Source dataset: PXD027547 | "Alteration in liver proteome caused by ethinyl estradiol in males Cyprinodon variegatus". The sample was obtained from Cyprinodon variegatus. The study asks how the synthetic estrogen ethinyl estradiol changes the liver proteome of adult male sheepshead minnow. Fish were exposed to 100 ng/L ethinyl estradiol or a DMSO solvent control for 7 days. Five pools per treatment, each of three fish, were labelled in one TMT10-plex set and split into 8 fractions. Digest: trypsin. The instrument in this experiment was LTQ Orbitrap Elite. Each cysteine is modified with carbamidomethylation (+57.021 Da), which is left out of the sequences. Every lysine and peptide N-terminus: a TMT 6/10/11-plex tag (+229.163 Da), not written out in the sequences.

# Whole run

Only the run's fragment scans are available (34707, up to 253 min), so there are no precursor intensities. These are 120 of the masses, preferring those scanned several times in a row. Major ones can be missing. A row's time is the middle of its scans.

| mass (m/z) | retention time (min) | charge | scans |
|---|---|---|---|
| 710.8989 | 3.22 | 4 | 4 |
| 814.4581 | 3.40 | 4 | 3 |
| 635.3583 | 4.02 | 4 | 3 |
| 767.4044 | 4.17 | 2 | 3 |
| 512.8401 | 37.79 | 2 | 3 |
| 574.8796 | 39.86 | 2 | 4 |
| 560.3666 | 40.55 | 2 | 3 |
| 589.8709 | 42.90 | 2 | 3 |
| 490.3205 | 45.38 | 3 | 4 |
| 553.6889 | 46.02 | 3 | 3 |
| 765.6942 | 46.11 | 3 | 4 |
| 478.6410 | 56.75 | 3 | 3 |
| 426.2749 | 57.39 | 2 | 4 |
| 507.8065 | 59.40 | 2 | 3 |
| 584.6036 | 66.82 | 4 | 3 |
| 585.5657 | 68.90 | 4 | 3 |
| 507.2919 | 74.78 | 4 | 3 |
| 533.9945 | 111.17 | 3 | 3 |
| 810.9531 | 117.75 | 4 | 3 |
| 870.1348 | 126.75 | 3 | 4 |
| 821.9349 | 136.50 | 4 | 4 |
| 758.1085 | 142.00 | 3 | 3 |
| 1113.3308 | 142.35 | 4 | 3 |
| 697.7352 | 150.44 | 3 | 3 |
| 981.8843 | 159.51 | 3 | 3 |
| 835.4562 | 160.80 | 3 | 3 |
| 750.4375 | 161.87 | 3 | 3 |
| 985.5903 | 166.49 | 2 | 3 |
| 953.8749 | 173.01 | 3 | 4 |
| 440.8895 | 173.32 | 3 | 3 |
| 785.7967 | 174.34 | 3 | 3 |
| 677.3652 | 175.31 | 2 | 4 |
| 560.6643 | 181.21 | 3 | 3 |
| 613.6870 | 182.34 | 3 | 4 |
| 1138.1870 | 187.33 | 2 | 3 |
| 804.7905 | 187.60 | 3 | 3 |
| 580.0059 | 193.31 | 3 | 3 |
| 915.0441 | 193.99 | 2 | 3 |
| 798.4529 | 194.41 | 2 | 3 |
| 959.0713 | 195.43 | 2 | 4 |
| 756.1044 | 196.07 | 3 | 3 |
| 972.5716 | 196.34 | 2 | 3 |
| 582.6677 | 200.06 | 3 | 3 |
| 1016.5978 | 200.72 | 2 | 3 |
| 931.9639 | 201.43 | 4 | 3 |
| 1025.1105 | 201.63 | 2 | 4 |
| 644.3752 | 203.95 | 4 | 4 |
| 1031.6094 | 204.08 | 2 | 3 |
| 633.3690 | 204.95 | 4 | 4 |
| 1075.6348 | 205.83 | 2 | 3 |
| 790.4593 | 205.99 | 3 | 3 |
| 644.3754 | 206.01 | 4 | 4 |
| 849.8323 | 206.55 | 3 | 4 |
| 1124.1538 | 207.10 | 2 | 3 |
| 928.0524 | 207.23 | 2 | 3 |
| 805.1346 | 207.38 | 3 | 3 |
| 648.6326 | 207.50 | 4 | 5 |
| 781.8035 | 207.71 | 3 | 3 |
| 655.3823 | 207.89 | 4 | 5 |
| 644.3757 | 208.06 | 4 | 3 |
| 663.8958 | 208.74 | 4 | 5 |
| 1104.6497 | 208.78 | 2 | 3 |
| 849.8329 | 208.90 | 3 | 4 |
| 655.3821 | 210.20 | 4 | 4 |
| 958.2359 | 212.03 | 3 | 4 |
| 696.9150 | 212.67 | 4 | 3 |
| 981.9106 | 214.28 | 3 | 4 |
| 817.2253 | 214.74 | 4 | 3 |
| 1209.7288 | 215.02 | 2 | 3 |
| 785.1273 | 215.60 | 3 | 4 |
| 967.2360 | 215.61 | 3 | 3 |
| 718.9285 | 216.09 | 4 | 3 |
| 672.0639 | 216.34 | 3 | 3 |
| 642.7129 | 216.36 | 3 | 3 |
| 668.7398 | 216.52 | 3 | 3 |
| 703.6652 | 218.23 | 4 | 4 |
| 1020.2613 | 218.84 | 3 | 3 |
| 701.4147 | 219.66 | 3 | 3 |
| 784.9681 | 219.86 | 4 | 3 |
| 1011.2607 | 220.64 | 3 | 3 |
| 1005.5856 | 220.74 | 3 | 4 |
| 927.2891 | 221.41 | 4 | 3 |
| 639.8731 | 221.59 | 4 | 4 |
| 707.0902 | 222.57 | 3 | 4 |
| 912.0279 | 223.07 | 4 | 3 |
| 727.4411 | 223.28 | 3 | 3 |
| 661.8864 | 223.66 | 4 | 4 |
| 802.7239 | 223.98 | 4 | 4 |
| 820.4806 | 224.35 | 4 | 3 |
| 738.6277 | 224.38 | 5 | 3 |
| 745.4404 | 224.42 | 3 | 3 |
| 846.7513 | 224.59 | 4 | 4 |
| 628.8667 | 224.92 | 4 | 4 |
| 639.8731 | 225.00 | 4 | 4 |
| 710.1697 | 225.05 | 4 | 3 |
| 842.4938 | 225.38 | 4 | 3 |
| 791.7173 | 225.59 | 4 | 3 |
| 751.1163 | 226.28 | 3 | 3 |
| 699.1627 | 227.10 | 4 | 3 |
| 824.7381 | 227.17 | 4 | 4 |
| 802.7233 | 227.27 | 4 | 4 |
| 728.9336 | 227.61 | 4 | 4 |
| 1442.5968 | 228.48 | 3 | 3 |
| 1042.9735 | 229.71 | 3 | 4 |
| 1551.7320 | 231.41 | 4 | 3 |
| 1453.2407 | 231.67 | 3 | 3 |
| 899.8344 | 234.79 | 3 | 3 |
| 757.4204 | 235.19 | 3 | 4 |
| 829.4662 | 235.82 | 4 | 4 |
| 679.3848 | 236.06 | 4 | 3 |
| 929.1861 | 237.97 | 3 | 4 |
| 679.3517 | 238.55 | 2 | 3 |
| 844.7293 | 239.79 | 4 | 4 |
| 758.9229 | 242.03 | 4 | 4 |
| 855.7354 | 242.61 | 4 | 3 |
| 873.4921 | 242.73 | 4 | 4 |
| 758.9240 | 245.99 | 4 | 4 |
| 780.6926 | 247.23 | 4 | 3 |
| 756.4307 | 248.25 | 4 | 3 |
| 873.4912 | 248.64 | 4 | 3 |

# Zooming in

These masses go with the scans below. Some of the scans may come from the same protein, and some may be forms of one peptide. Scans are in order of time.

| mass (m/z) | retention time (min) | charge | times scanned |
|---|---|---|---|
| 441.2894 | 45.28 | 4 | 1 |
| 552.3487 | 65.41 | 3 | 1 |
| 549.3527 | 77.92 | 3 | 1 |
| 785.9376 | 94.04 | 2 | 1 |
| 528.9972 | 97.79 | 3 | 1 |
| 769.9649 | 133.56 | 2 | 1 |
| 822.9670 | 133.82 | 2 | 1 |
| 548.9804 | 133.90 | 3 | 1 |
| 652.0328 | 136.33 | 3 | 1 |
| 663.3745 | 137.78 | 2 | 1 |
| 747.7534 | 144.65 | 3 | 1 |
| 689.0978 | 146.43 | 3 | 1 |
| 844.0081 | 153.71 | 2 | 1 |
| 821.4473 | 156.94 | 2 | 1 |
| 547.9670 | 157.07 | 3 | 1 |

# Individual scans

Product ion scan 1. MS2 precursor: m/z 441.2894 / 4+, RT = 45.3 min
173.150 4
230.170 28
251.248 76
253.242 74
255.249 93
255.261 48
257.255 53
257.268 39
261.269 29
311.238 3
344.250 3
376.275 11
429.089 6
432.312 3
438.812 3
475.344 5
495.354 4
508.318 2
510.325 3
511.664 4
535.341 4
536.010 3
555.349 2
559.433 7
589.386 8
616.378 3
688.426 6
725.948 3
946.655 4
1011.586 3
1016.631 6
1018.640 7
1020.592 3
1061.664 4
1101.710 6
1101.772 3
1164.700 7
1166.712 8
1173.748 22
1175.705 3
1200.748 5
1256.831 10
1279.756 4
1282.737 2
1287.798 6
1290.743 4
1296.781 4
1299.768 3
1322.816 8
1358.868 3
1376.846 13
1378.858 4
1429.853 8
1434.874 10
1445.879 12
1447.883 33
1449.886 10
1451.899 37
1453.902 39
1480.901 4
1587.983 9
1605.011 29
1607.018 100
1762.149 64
Hits:
  KNKDNVK (90%)
From: Large ribosomal subunit protein eL38 (A0A3Q2EGA5)
Interpreted peaks: whole tag = 230.170 | b4 = 1173.748 | y1 = 376.275 | y3 = 589.386 | a1 = 559.433 | b5 = 1287.798 | y2 = 475.344 | y5 = 1061.664 | y6 = 1175.705

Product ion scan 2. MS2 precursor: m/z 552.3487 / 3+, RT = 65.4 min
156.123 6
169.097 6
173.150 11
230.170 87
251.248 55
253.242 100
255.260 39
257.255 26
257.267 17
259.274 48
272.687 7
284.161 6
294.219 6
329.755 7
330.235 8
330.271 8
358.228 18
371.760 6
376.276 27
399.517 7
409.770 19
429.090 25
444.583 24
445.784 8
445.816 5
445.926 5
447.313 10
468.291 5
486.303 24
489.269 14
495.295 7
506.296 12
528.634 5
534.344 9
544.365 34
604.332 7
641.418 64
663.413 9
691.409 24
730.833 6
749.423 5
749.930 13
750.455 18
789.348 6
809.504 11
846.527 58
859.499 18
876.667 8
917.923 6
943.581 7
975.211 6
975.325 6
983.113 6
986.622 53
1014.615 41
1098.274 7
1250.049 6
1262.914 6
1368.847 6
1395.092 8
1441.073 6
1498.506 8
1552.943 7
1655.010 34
Hits:
  QMKPAPPAK (99%)
From: Cathepsin F (A0A3Q2DEW6)
Interpreted peaks: whole tag = 230.170 | y4 = 641.418 | b3 = 846.527 | a5 = 986.622 | b5 = 1014.615 | y3 = 544.365 | y1 = 376.276 | b1 = 358.228 | b2 = 489.269 | y6 = 809.504 | y2 = 447.313 | a1 = 330.235 | b4 = 943.581 | y3++ = 272.687

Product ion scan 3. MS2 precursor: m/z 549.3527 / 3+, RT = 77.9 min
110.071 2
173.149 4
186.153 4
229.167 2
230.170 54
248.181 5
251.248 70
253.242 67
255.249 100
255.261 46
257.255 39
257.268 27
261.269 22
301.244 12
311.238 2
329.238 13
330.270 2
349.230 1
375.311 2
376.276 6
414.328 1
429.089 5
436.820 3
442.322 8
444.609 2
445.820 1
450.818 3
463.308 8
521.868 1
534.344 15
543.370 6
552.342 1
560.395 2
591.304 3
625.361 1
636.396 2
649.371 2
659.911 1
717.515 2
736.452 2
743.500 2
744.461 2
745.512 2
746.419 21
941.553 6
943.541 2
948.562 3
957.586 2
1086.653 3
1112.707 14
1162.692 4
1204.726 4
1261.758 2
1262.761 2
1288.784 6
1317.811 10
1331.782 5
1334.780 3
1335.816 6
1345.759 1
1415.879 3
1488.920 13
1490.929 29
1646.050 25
Hits:
  VLTKPDASK (99%)
From: Ubiquitin carboxyl-terminal hydrolase (A0A3Q2G4A6)
Interpreted peaks: whole tag = 230.170 | p = 1646.050 | y5 = 746.419 | y3 = 534.344 | b6 = 1112.707 | b1 = 329.238 | a1 = 301.244 | y8 = 1317.811 | b2 = 442.322 | y2 = 463.308 | y1 = 376.276 | b3 = 543.370 | y7 = 1204.726 | y6-NH3 = 1086.653 | b4++ = 450.818 | y4 = 649.371 | y6++ = 552.342 | a2 = 414.328

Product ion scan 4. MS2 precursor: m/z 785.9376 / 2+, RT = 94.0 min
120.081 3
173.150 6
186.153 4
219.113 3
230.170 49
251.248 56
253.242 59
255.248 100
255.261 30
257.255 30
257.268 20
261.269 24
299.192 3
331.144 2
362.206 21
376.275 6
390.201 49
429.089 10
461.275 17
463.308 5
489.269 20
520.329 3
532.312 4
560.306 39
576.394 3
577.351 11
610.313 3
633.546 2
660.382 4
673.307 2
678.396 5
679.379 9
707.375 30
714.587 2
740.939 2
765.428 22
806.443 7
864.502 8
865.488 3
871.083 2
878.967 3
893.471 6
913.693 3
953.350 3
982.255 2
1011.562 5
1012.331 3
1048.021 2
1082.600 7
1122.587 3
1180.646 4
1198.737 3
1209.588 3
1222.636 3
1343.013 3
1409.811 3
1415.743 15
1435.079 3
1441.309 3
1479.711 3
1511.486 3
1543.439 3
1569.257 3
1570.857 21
Hits:
  CVAFVSTGGSK (99%)
From: 6-phosphogluconolactonase (A0A3Q2C665)
Interpreted peaks: b1 = 390.201 | whole tag = 230.170 | b3 = 560.306 | b4 = 707.375 | y6 = 765.428 | a1 = 362.206 | p = 1570.857 | b2 = 489.269 | a2 = 461.275 | y4 = 577.351 | a4 = 679.379 | y7 = 864.502 | y9 = 1082.600 | b5 = 806.443 | b6 = 893.471 | y1 = 376.275 | y8 = 1011.562 | y2 = 463.308 | y5 = 678.396 | a3 = 532.312 | y5-H2O = 660.382 | y3 = 520.329 | imm F = 120.081

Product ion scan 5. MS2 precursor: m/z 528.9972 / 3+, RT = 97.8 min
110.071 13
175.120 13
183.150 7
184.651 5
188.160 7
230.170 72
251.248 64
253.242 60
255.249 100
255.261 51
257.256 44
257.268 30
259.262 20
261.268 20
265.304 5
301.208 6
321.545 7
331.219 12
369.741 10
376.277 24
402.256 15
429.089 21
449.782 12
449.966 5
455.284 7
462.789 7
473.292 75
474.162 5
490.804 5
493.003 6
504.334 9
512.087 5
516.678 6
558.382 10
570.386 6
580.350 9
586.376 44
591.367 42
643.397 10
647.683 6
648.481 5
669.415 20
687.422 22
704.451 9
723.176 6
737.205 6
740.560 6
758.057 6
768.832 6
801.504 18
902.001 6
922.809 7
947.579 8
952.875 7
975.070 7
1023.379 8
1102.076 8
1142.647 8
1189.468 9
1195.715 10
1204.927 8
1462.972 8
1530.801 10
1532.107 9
Hits:
  ATAITPPLSQK (99%)
From: Programmed cell death 6-interacting protein (A0A3Q2CKJ8)
Interpreted peaks: b3 = 473.292 | whole tag = 230.170 | b4 = 586.376 | y3 = 591.367 | y1 = 376.277 | b5 = 687.422 | b5-H2O = 669.415 | y5 = 801.504 | b2 = 402.256 | y6++ = 449.782 | a4 = 558.382 | y4 = 704.451 | y2 = 504.334 | b3-H2O = 455.284 | b1 = 301.208

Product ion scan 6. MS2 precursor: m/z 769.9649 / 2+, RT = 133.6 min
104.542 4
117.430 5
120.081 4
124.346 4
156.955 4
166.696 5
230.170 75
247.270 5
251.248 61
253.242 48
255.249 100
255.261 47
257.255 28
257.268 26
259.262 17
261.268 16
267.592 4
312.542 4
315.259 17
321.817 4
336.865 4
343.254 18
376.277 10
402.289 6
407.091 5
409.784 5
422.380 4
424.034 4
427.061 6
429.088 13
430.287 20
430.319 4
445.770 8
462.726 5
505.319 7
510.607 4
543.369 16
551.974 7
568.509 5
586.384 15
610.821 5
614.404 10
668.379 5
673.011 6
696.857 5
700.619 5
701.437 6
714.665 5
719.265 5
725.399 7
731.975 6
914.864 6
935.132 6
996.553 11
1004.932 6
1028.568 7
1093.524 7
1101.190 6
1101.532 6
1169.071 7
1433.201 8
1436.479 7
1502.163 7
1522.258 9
Hits:
  LSLASLGYEK (99%)
From: Programmed cell death 6-interacting protein (A0A3Q2CKJ8)
Interpreted peaks: whole tag = 230.170 | b2 = 430.287 | b1 = 343.254 | a1 = 315.259 | b3 = 543.369 | y7 = 996.553 | b4 = 614.404 | y1 = 376.277 | y2 = 505.319 | y4 = 725.399 | b5 = 701.437 | a2 = 402.289 | y3 = 668.379

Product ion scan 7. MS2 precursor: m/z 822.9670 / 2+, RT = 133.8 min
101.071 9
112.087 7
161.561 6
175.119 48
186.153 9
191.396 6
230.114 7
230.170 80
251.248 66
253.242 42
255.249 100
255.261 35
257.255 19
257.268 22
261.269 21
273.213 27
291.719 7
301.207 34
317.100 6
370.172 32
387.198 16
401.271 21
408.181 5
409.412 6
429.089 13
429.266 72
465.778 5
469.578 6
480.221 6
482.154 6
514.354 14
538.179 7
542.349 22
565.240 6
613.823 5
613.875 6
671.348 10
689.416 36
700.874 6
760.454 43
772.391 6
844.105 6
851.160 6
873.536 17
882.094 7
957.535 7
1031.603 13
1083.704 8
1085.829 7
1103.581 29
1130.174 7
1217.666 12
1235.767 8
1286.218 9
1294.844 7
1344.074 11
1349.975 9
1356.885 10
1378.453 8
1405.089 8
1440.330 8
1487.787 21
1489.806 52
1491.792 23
Hits:
  AQLFALTGVQPDR (99%)
From: Ubiquitin carboxyl-terminal hydrolase (A0A3Q2G4A6)
Interpreted peaks: whole tag = 230.170 | b2 = 429.266 | y1 = 175.119 | b5 = 760.454 | b4 = 689.416 | b1 = 301.207 | y3-NH3 = 370.172 | y10 = 1103.581 | a1 = 273.213 | b3 = 542.349 | a2 = 401.271 | b6 = 873.536 | y3 = 387.198 | a3 = 514.354 | b8 = 1031.603 | y6 = 671.348 | imm Q = 101.071 | imm R-NH3 = 112.087 | y7 = 772.391

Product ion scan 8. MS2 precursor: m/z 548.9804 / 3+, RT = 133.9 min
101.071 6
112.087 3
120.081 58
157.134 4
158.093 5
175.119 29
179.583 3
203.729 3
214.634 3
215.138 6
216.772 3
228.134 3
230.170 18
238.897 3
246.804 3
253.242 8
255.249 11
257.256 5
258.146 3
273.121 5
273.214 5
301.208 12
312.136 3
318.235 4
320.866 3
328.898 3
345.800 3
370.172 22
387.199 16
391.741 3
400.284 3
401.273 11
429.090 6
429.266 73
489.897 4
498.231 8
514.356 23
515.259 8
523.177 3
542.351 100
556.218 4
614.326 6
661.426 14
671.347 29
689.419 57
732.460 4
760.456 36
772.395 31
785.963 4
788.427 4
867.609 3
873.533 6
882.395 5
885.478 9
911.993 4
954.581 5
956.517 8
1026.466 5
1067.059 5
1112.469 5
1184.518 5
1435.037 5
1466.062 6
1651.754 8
The same neutral mass as scan 7, at another charge and at about the same time. The peaks in common include that scan's b3, b4, b5, b6, y1, y3, y6 and y7.
Hits:
  AQLFALTGVQPDR (99%)
From: Ubiquitin carboxyl-terminal hydrolase (A0A3Q2G4A6)
Interpreted peaks: b3 = 542.351 | b2 = 429.266 | imm F = 120.081 | b4 = 689.419 | b5 = 760.456 | y7 = 772.395 | y1 = 175.119 | y6 = 671.347 | a3 = 514.356 | y3-NH3 = 370.172 | whole tag = 230.170 | y3 = 387.199 | a4 = 661.426 | b1 = 301.208 | a2 = 401.273 | y8 = 885.478 | y9 = 956.517 | y4 = 515.259 | y4-NH3 = 498.231 | b6 = 873.533 | y5 = 614.326 | LT internal = 215.138 | imm Q = 101.071 | y1-NH3 = 158.093 | a1 = 273.214 | y2-NH3 = 273.121 | a5 = 732.460 | TGV internal = 258.146 | VQ internal = 228.134 | imm R-NH3 = 112.087

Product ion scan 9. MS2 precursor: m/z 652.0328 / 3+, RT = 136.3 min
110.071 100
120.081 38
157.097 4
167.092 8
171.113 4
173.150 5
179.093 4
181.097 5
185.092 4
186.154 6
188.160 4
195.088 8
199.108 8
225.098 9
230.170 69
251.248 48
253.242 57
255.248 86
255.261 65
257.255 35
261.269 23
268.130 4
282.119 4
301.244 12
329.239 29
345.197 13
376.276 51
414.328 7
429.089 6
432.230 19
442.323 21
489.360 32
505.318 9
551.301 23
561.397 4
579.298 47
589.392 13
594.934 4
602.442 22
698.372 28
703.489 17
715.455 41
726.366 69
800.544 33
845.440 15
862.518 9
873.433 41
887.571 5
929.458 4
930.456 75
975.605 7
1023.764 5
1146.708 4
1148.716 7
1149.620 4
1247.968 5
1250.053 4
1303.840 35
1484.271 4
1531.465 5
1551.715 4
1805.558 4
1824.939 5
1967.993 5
Hits:
  DSFFFGHSPTLLK (99%)
From: a variant or close relative of Cholesterol 24-hydroxylase (A0A3Q2E3A8)
Interpreted peaks: imm H = 110.071 | b6 = 930.456 | b4 = 726.366 | whole tag = 230.170 | y1 = 376.276 | b3 = 579.298 | b5 = 873.433 | imm F = 120.081 | y5 = 800.544 | y2 = 489.360 | a4 = 698.372 | a3 = 551.301 | y3 = 602.442 | b2 = 432.230 | y4 = 703.489 | a5 = 845.440 | b1 = 345.197 | HS internal = 225.098 | GH internal = 195.088 | GH-CO internal = 167.092 | PT internal = 199.108 | PT-H2O internal = 181.097 | y6 = 887.571 | SP internal = 185.092 | PT-CO internal = 171.113 | SP-CO internal = 157.097 | GHS internal = 282.119

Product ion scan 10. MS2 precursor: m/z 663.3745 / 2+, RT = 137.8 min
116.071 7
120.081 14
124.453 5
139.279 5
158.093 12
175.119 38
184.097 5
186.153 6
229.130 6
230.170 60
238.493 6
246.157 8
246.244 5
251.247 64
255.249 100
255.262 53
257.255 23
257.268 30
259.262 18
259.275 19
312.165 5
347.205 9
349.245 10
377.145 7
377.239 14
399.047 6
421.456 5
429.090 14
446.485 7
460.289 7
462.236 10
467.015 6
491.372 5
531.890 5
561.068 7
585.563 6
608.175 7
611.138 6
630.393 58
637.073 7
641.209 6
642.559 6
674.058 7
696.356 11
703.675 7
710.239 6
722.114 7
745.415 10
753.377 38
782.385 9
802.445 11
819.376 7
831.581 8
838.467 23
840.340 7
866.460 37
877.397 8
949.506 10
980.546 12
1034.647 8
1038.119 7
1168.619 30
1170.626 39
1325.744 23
Hits:
  FFGN[+0.9840]GLLTAR (50%)
  FFGN[+0.9840]GLITAR (50%)
Mass alone cannot separate the I and L versions.
From: Cholesterol 24-hydroxylase (A0A3Q2E3A8)
Interpreted peaks (first sequence): whole tag = 230.170 | y6 = 630.393 | b5 = 753.377 | y1 = 175.119 | b6 = 866.460 | p = 1325.744 | a6 = 838.467 | b1 = 377.239 | imm F = 120.081 | y1-NH3 = 158.093 | b4 = 696.356 | y8 = 802.445 | a1 = 349.245 | y9 = 949.506 | y7 = 745.415 | y3 = 347.205 | y2 = 246.157 | FGN[+0.9840]G internal = 377.145 | y4 = 460.289 | y2-NH3 = 229.130

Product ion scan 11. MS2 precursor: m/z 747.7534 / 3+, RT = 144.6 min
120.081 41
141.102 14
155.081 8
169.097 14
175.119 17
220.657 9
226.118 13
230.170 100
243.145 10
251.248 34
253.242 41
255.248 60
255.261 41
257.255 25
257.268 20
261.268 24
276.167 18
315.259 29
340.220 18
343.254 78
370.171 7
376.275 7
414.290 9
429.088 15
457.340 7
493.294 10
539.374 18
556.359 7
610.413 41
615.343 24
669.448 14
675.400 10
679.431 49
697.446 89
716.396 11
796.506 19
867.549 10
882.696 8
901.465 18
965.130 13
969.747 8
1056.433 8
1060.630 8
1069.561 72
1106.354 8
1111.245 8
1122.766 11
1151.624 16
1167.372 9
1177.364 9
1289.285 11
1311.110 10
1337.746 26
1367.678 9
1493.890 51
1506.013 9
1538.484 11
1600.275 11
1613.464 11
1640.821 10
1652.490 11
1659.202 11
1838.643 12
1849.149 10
Hits:
  LPVASVATGFPAGQTPLETR (99%)
From: deoxyribose-phosphate aldolase (A0A3Q2EGI3)
Interpreted peaks: whole tag = 230.170 | b5 = 697.446 | b1 = 343.254 | y10 = 1069.561 | b5-H2O = 679.431 | imm F = 120.081 | b4 = 610.413 | a1 = 315.259 | y5 = 615.343 | b6 = 796.506 | b3 = 539.374 | y8 = 901.465 | y2 = 276.167 | y1 = 175.119 | a5 = 669.448 | PAG internal = 226.118 | y6 = 716.396 | b7 = 867.549

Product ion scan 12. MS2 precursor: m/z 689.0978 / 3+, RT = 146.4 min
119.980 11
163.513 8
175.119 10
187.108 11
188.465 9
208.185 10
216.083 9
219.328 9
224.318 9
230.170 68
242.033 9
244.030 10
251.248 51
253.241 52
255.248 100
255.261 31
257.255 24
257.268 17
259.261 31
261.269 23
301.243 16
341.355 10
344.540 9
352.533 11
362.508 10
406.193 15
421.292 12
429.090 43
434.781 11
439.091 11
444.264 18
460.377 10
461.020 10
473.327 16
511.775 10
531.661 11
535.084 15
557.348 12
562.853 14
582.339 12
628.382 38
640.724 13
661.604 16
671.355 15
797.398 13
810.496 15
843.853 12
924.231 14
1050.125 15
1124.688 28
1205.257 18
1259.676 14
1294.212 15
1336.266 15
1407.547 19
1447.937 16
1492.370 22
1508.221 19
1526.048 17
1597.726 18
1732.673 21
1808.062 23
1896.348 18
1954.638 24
Hits:
  VDLAVTIPADVLRPK (90%)
From: Nucleolar protein 6 (A0A3Q2DBZ0)
Interpreted peaks: whole tag = 230.170 | b4 = 628.382 | y8 = 1124.688 | b2 = 444.264 | a1 = 301.243 | y2 = 473.327 | b6-H2O = 810.496 | y8++ = 562.853 | y5++ = 421.292 | b3 = 557.348

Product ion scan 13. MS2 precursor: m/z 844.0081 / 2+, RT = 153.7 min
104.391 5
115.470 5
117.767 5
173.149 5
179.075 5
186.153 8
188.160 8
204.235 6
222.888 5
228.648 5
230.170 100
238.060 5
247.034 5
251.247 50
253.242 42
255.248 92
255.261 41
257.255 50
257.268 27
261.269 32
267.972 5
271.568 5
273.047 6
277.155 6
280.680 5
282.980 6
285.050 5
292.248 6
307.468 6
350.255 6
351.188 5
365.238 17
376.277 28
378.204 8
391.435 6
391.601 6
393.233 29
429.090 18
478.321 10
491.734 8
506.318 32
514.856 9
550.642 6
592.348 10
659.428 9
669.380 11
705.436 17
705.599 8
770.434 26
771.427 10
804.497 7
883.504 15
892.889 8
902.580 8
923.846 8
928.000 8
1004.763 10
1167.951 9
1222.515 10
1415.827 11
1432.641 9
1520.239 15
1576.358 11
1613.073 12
Hits:
  YLYTLVITDK (99%)
From: Large ribosomal subunit protein eL38 (A0A3Q2EGA5)
Interpreted peaks: whole tag = 230.170 | b2 = 506.318 | b1 = 393.233 | y1 = 376.277 | b4 = 770.434 | a1 = 365.238 | y4 = 705.436 | b5 = 883.504 | b3 = 669.380 | y3 = 592.348 | a2 = 478.321 | LYT internal = 378.204 | y5 = 804.497

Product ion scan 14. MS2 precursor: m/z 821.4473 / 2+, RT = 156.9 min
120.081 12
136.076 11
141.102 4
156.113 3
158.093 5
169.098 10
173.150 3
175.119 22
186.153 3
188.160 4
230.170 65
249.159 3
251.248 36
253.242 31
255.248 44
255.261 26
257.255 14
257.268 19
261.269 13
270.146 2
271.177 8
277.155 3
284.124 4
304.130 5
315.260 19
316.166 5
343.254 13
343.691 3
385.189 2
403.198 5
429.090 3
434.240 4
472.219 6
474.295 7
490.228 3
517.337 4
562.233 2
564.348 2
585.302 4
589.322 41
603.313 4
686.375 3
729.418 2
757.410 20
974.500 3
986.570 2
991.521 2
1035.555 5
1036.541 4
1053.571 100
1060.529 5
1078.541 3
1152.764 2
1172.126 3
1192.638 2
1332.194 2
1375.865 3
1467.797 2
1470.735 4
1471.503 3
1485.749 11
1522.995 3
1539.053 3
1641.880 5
Hits:
  IMDPAFSSLYLR (99%)
From: Cholesterol 24-hydroxylase (A0A3Q2E3A8)
Interpreted peaks: y9 = 1053.571 | whole tag = 230.170 | b3 = 589.322 | y1 = 175.119 | b5 = 757.410 | a1 = 315.260 | b1 = 343.254 | imm F = 120.081 | imm Y = 136.076 | PA internal = 169.098 | y2-NH3 = 271.177 | b2 = 474.295 | b8-H2O = 1060.529 | y9-H2O = 1035.555 | PAF internal = 316.166 | y1-NH3 = 158.093 | p = 1641.880 | PAFS internal = 403.198 | y3-NH3 = 434.240 | y9-NH3 = 1036.541 | PA-CO internal = 141.102 | DPA internal = 284.124 | PAFSSL internal = 603.313 | LY internal = 277.155 | b8 = 1078.541 | LY-CO internal = 249.159 | PAFSS internal = 490.228 | b4 = 686.375 | y4 = 564.348 | a5 = 729.418 | b7 = 991.521

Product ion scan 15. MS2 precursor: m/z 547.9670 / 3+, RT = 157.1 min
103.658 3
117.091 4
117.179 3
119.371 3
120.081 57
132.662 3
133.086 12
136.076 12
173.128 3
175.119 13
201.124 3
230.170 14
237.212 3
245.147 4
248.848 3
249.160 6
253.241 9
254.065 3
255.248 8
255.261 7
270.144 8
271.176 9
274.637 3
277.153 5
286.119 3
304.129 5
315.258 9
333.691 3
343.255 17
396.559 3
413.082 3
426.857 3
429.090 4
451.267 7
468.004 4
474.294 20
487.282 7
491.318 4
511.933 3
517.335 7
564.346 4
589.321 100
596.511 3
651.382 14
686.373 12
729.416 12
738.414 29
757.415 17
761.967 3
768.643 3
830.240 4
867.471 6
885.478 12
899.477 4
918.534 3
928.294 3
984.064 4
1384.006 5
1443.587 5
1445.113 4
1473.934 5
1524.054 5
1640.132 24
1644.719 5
The same neutral mass as scan 14, at another charge and at about the same time. Recurring here: scan 14's b1, b2, b3, b4, b5, y1 and y4.
Hits:
  IMDPAFSSLYLR (99%)
From: Cholesterol 24-hydroxylase (A0A3Q2E3A8)
Interpreted peaks: b3 = 589.321 | imm F = 120.081 | y6 = 738.414 | b2 = 474.294 | b5 = 757.415 | b1 = 343.255 | y5 = 651.382 | whole tag = 230.170 | y1 = 175.119 | a5 = 729.416 | b4 = 686.373 | imm Y = 136.076 | y7 = 885.478 | a1 = 315.258 | y2-NH3 = 271.176 | y3 = 451.267 | LY-CO internal = 249.160 | y7-H2O = 867.471 | LY internal = 277.153 | y4 = 564.346 | SL-CO internal = 173.128 | SL internal = 201.124

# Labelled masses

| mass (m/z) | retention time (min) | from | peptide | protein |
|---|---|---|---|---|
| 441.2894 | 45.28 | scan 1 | KNKDNVK | Large ribosomal subunit protein eL38 (A0A3Q2EGA5) |
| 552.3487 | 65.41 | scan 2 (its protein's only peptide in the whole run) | QMKPAPPAK | Cathepsin F (A0A3Q2DEW6) (rests on one peptide) |
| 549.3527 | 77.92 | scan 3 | VLTKPDASK | Ubiquitin carboxyl-terminal hydrolase (A0A3Q2G4A6) |
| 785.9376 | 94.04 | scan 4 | CVAFVSTGGSK | 6-phosphogluconolactonase (A0A3Q2C665) |
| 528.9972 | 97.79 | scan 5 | ATAITPPLSQK | Programmed cell death 6-interacting protein (A0A3Q2CKJ8) |
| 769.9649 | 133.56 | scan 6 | LSLASLGYEK | Programmed cell death 6-interacting protein (A0A3Q2CKJ8) |
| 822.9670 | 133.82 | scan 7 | AQLFALTGVQPDR | Ubiquitin carboxyl-terminal hydrolase (A0A3Q2G4A6) |
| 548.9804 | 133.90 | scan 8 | AQLFALTGVQPDR | Ubiquitin carboxyl-terminal hydrolase (A0A3Q2G4A6) |
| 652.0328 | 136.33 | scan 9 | DSFFFGHSPTLLK | a variant or close relative of Cholesterol 24-hydroxylase (A0A3Q2E3A8) |
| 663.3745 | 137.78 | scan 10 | FFGN[+0.9840]GLLTAR (I or L uncertain) | Cholesterol 24-hydroxylase (A0A3Q2E3A8) |
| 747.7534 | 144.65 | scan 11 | LPVASVATGFPAGQTPLETR | deoxyribose-phosphate aldolase (A0A3Q2EGI3) |
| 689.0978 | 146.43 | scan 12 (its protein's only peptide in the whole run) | VDLAVTIPADVLRPK | Nucleolar protein 6 (A0A3Q2DBZ0) (rests on one peptide) |
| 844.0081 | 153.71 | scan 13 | YLYTLVITDK | Large ribosomal subunit protein eL38 (A0A3Q2EGA5) |
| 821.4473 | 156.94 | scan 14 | IMDPAFSSLYLR | Cholesterol 24-hydroxylase (A0A3Q2E3A8) |
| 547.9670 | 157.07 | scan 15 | IMDPAFSSLYLR | Cholesterol 24-hydroxylase (A0A3Q2E3A8) |

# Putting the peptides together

- Scans 1 and 13: 2 peptides of Large ribosomal subunit protein eL38 (A0A3Q2EGA5). These scans cover residues 27-33 and 41-50 of its 70 residues.
- Scans 3, 7 and 8: 2 peptides of Ubiquitin carboxyl-terminal hydrolase (A0A3Q2G4A6). These scans cover residues 40-52 and 397-405 of its 500 residues.
- Scans 5 and 6: 2 peptides of Programmed cell death 6-interacting protein (A0A3Q2CKJ8). These scans cover residues 110-119 and 339-349 of its 875 residues.
- Scans 9, 10, 14 and 15: 3 peptides of Cholesterol 24-hydroxylase (A0A3Q2E3A8) or of its close relatives.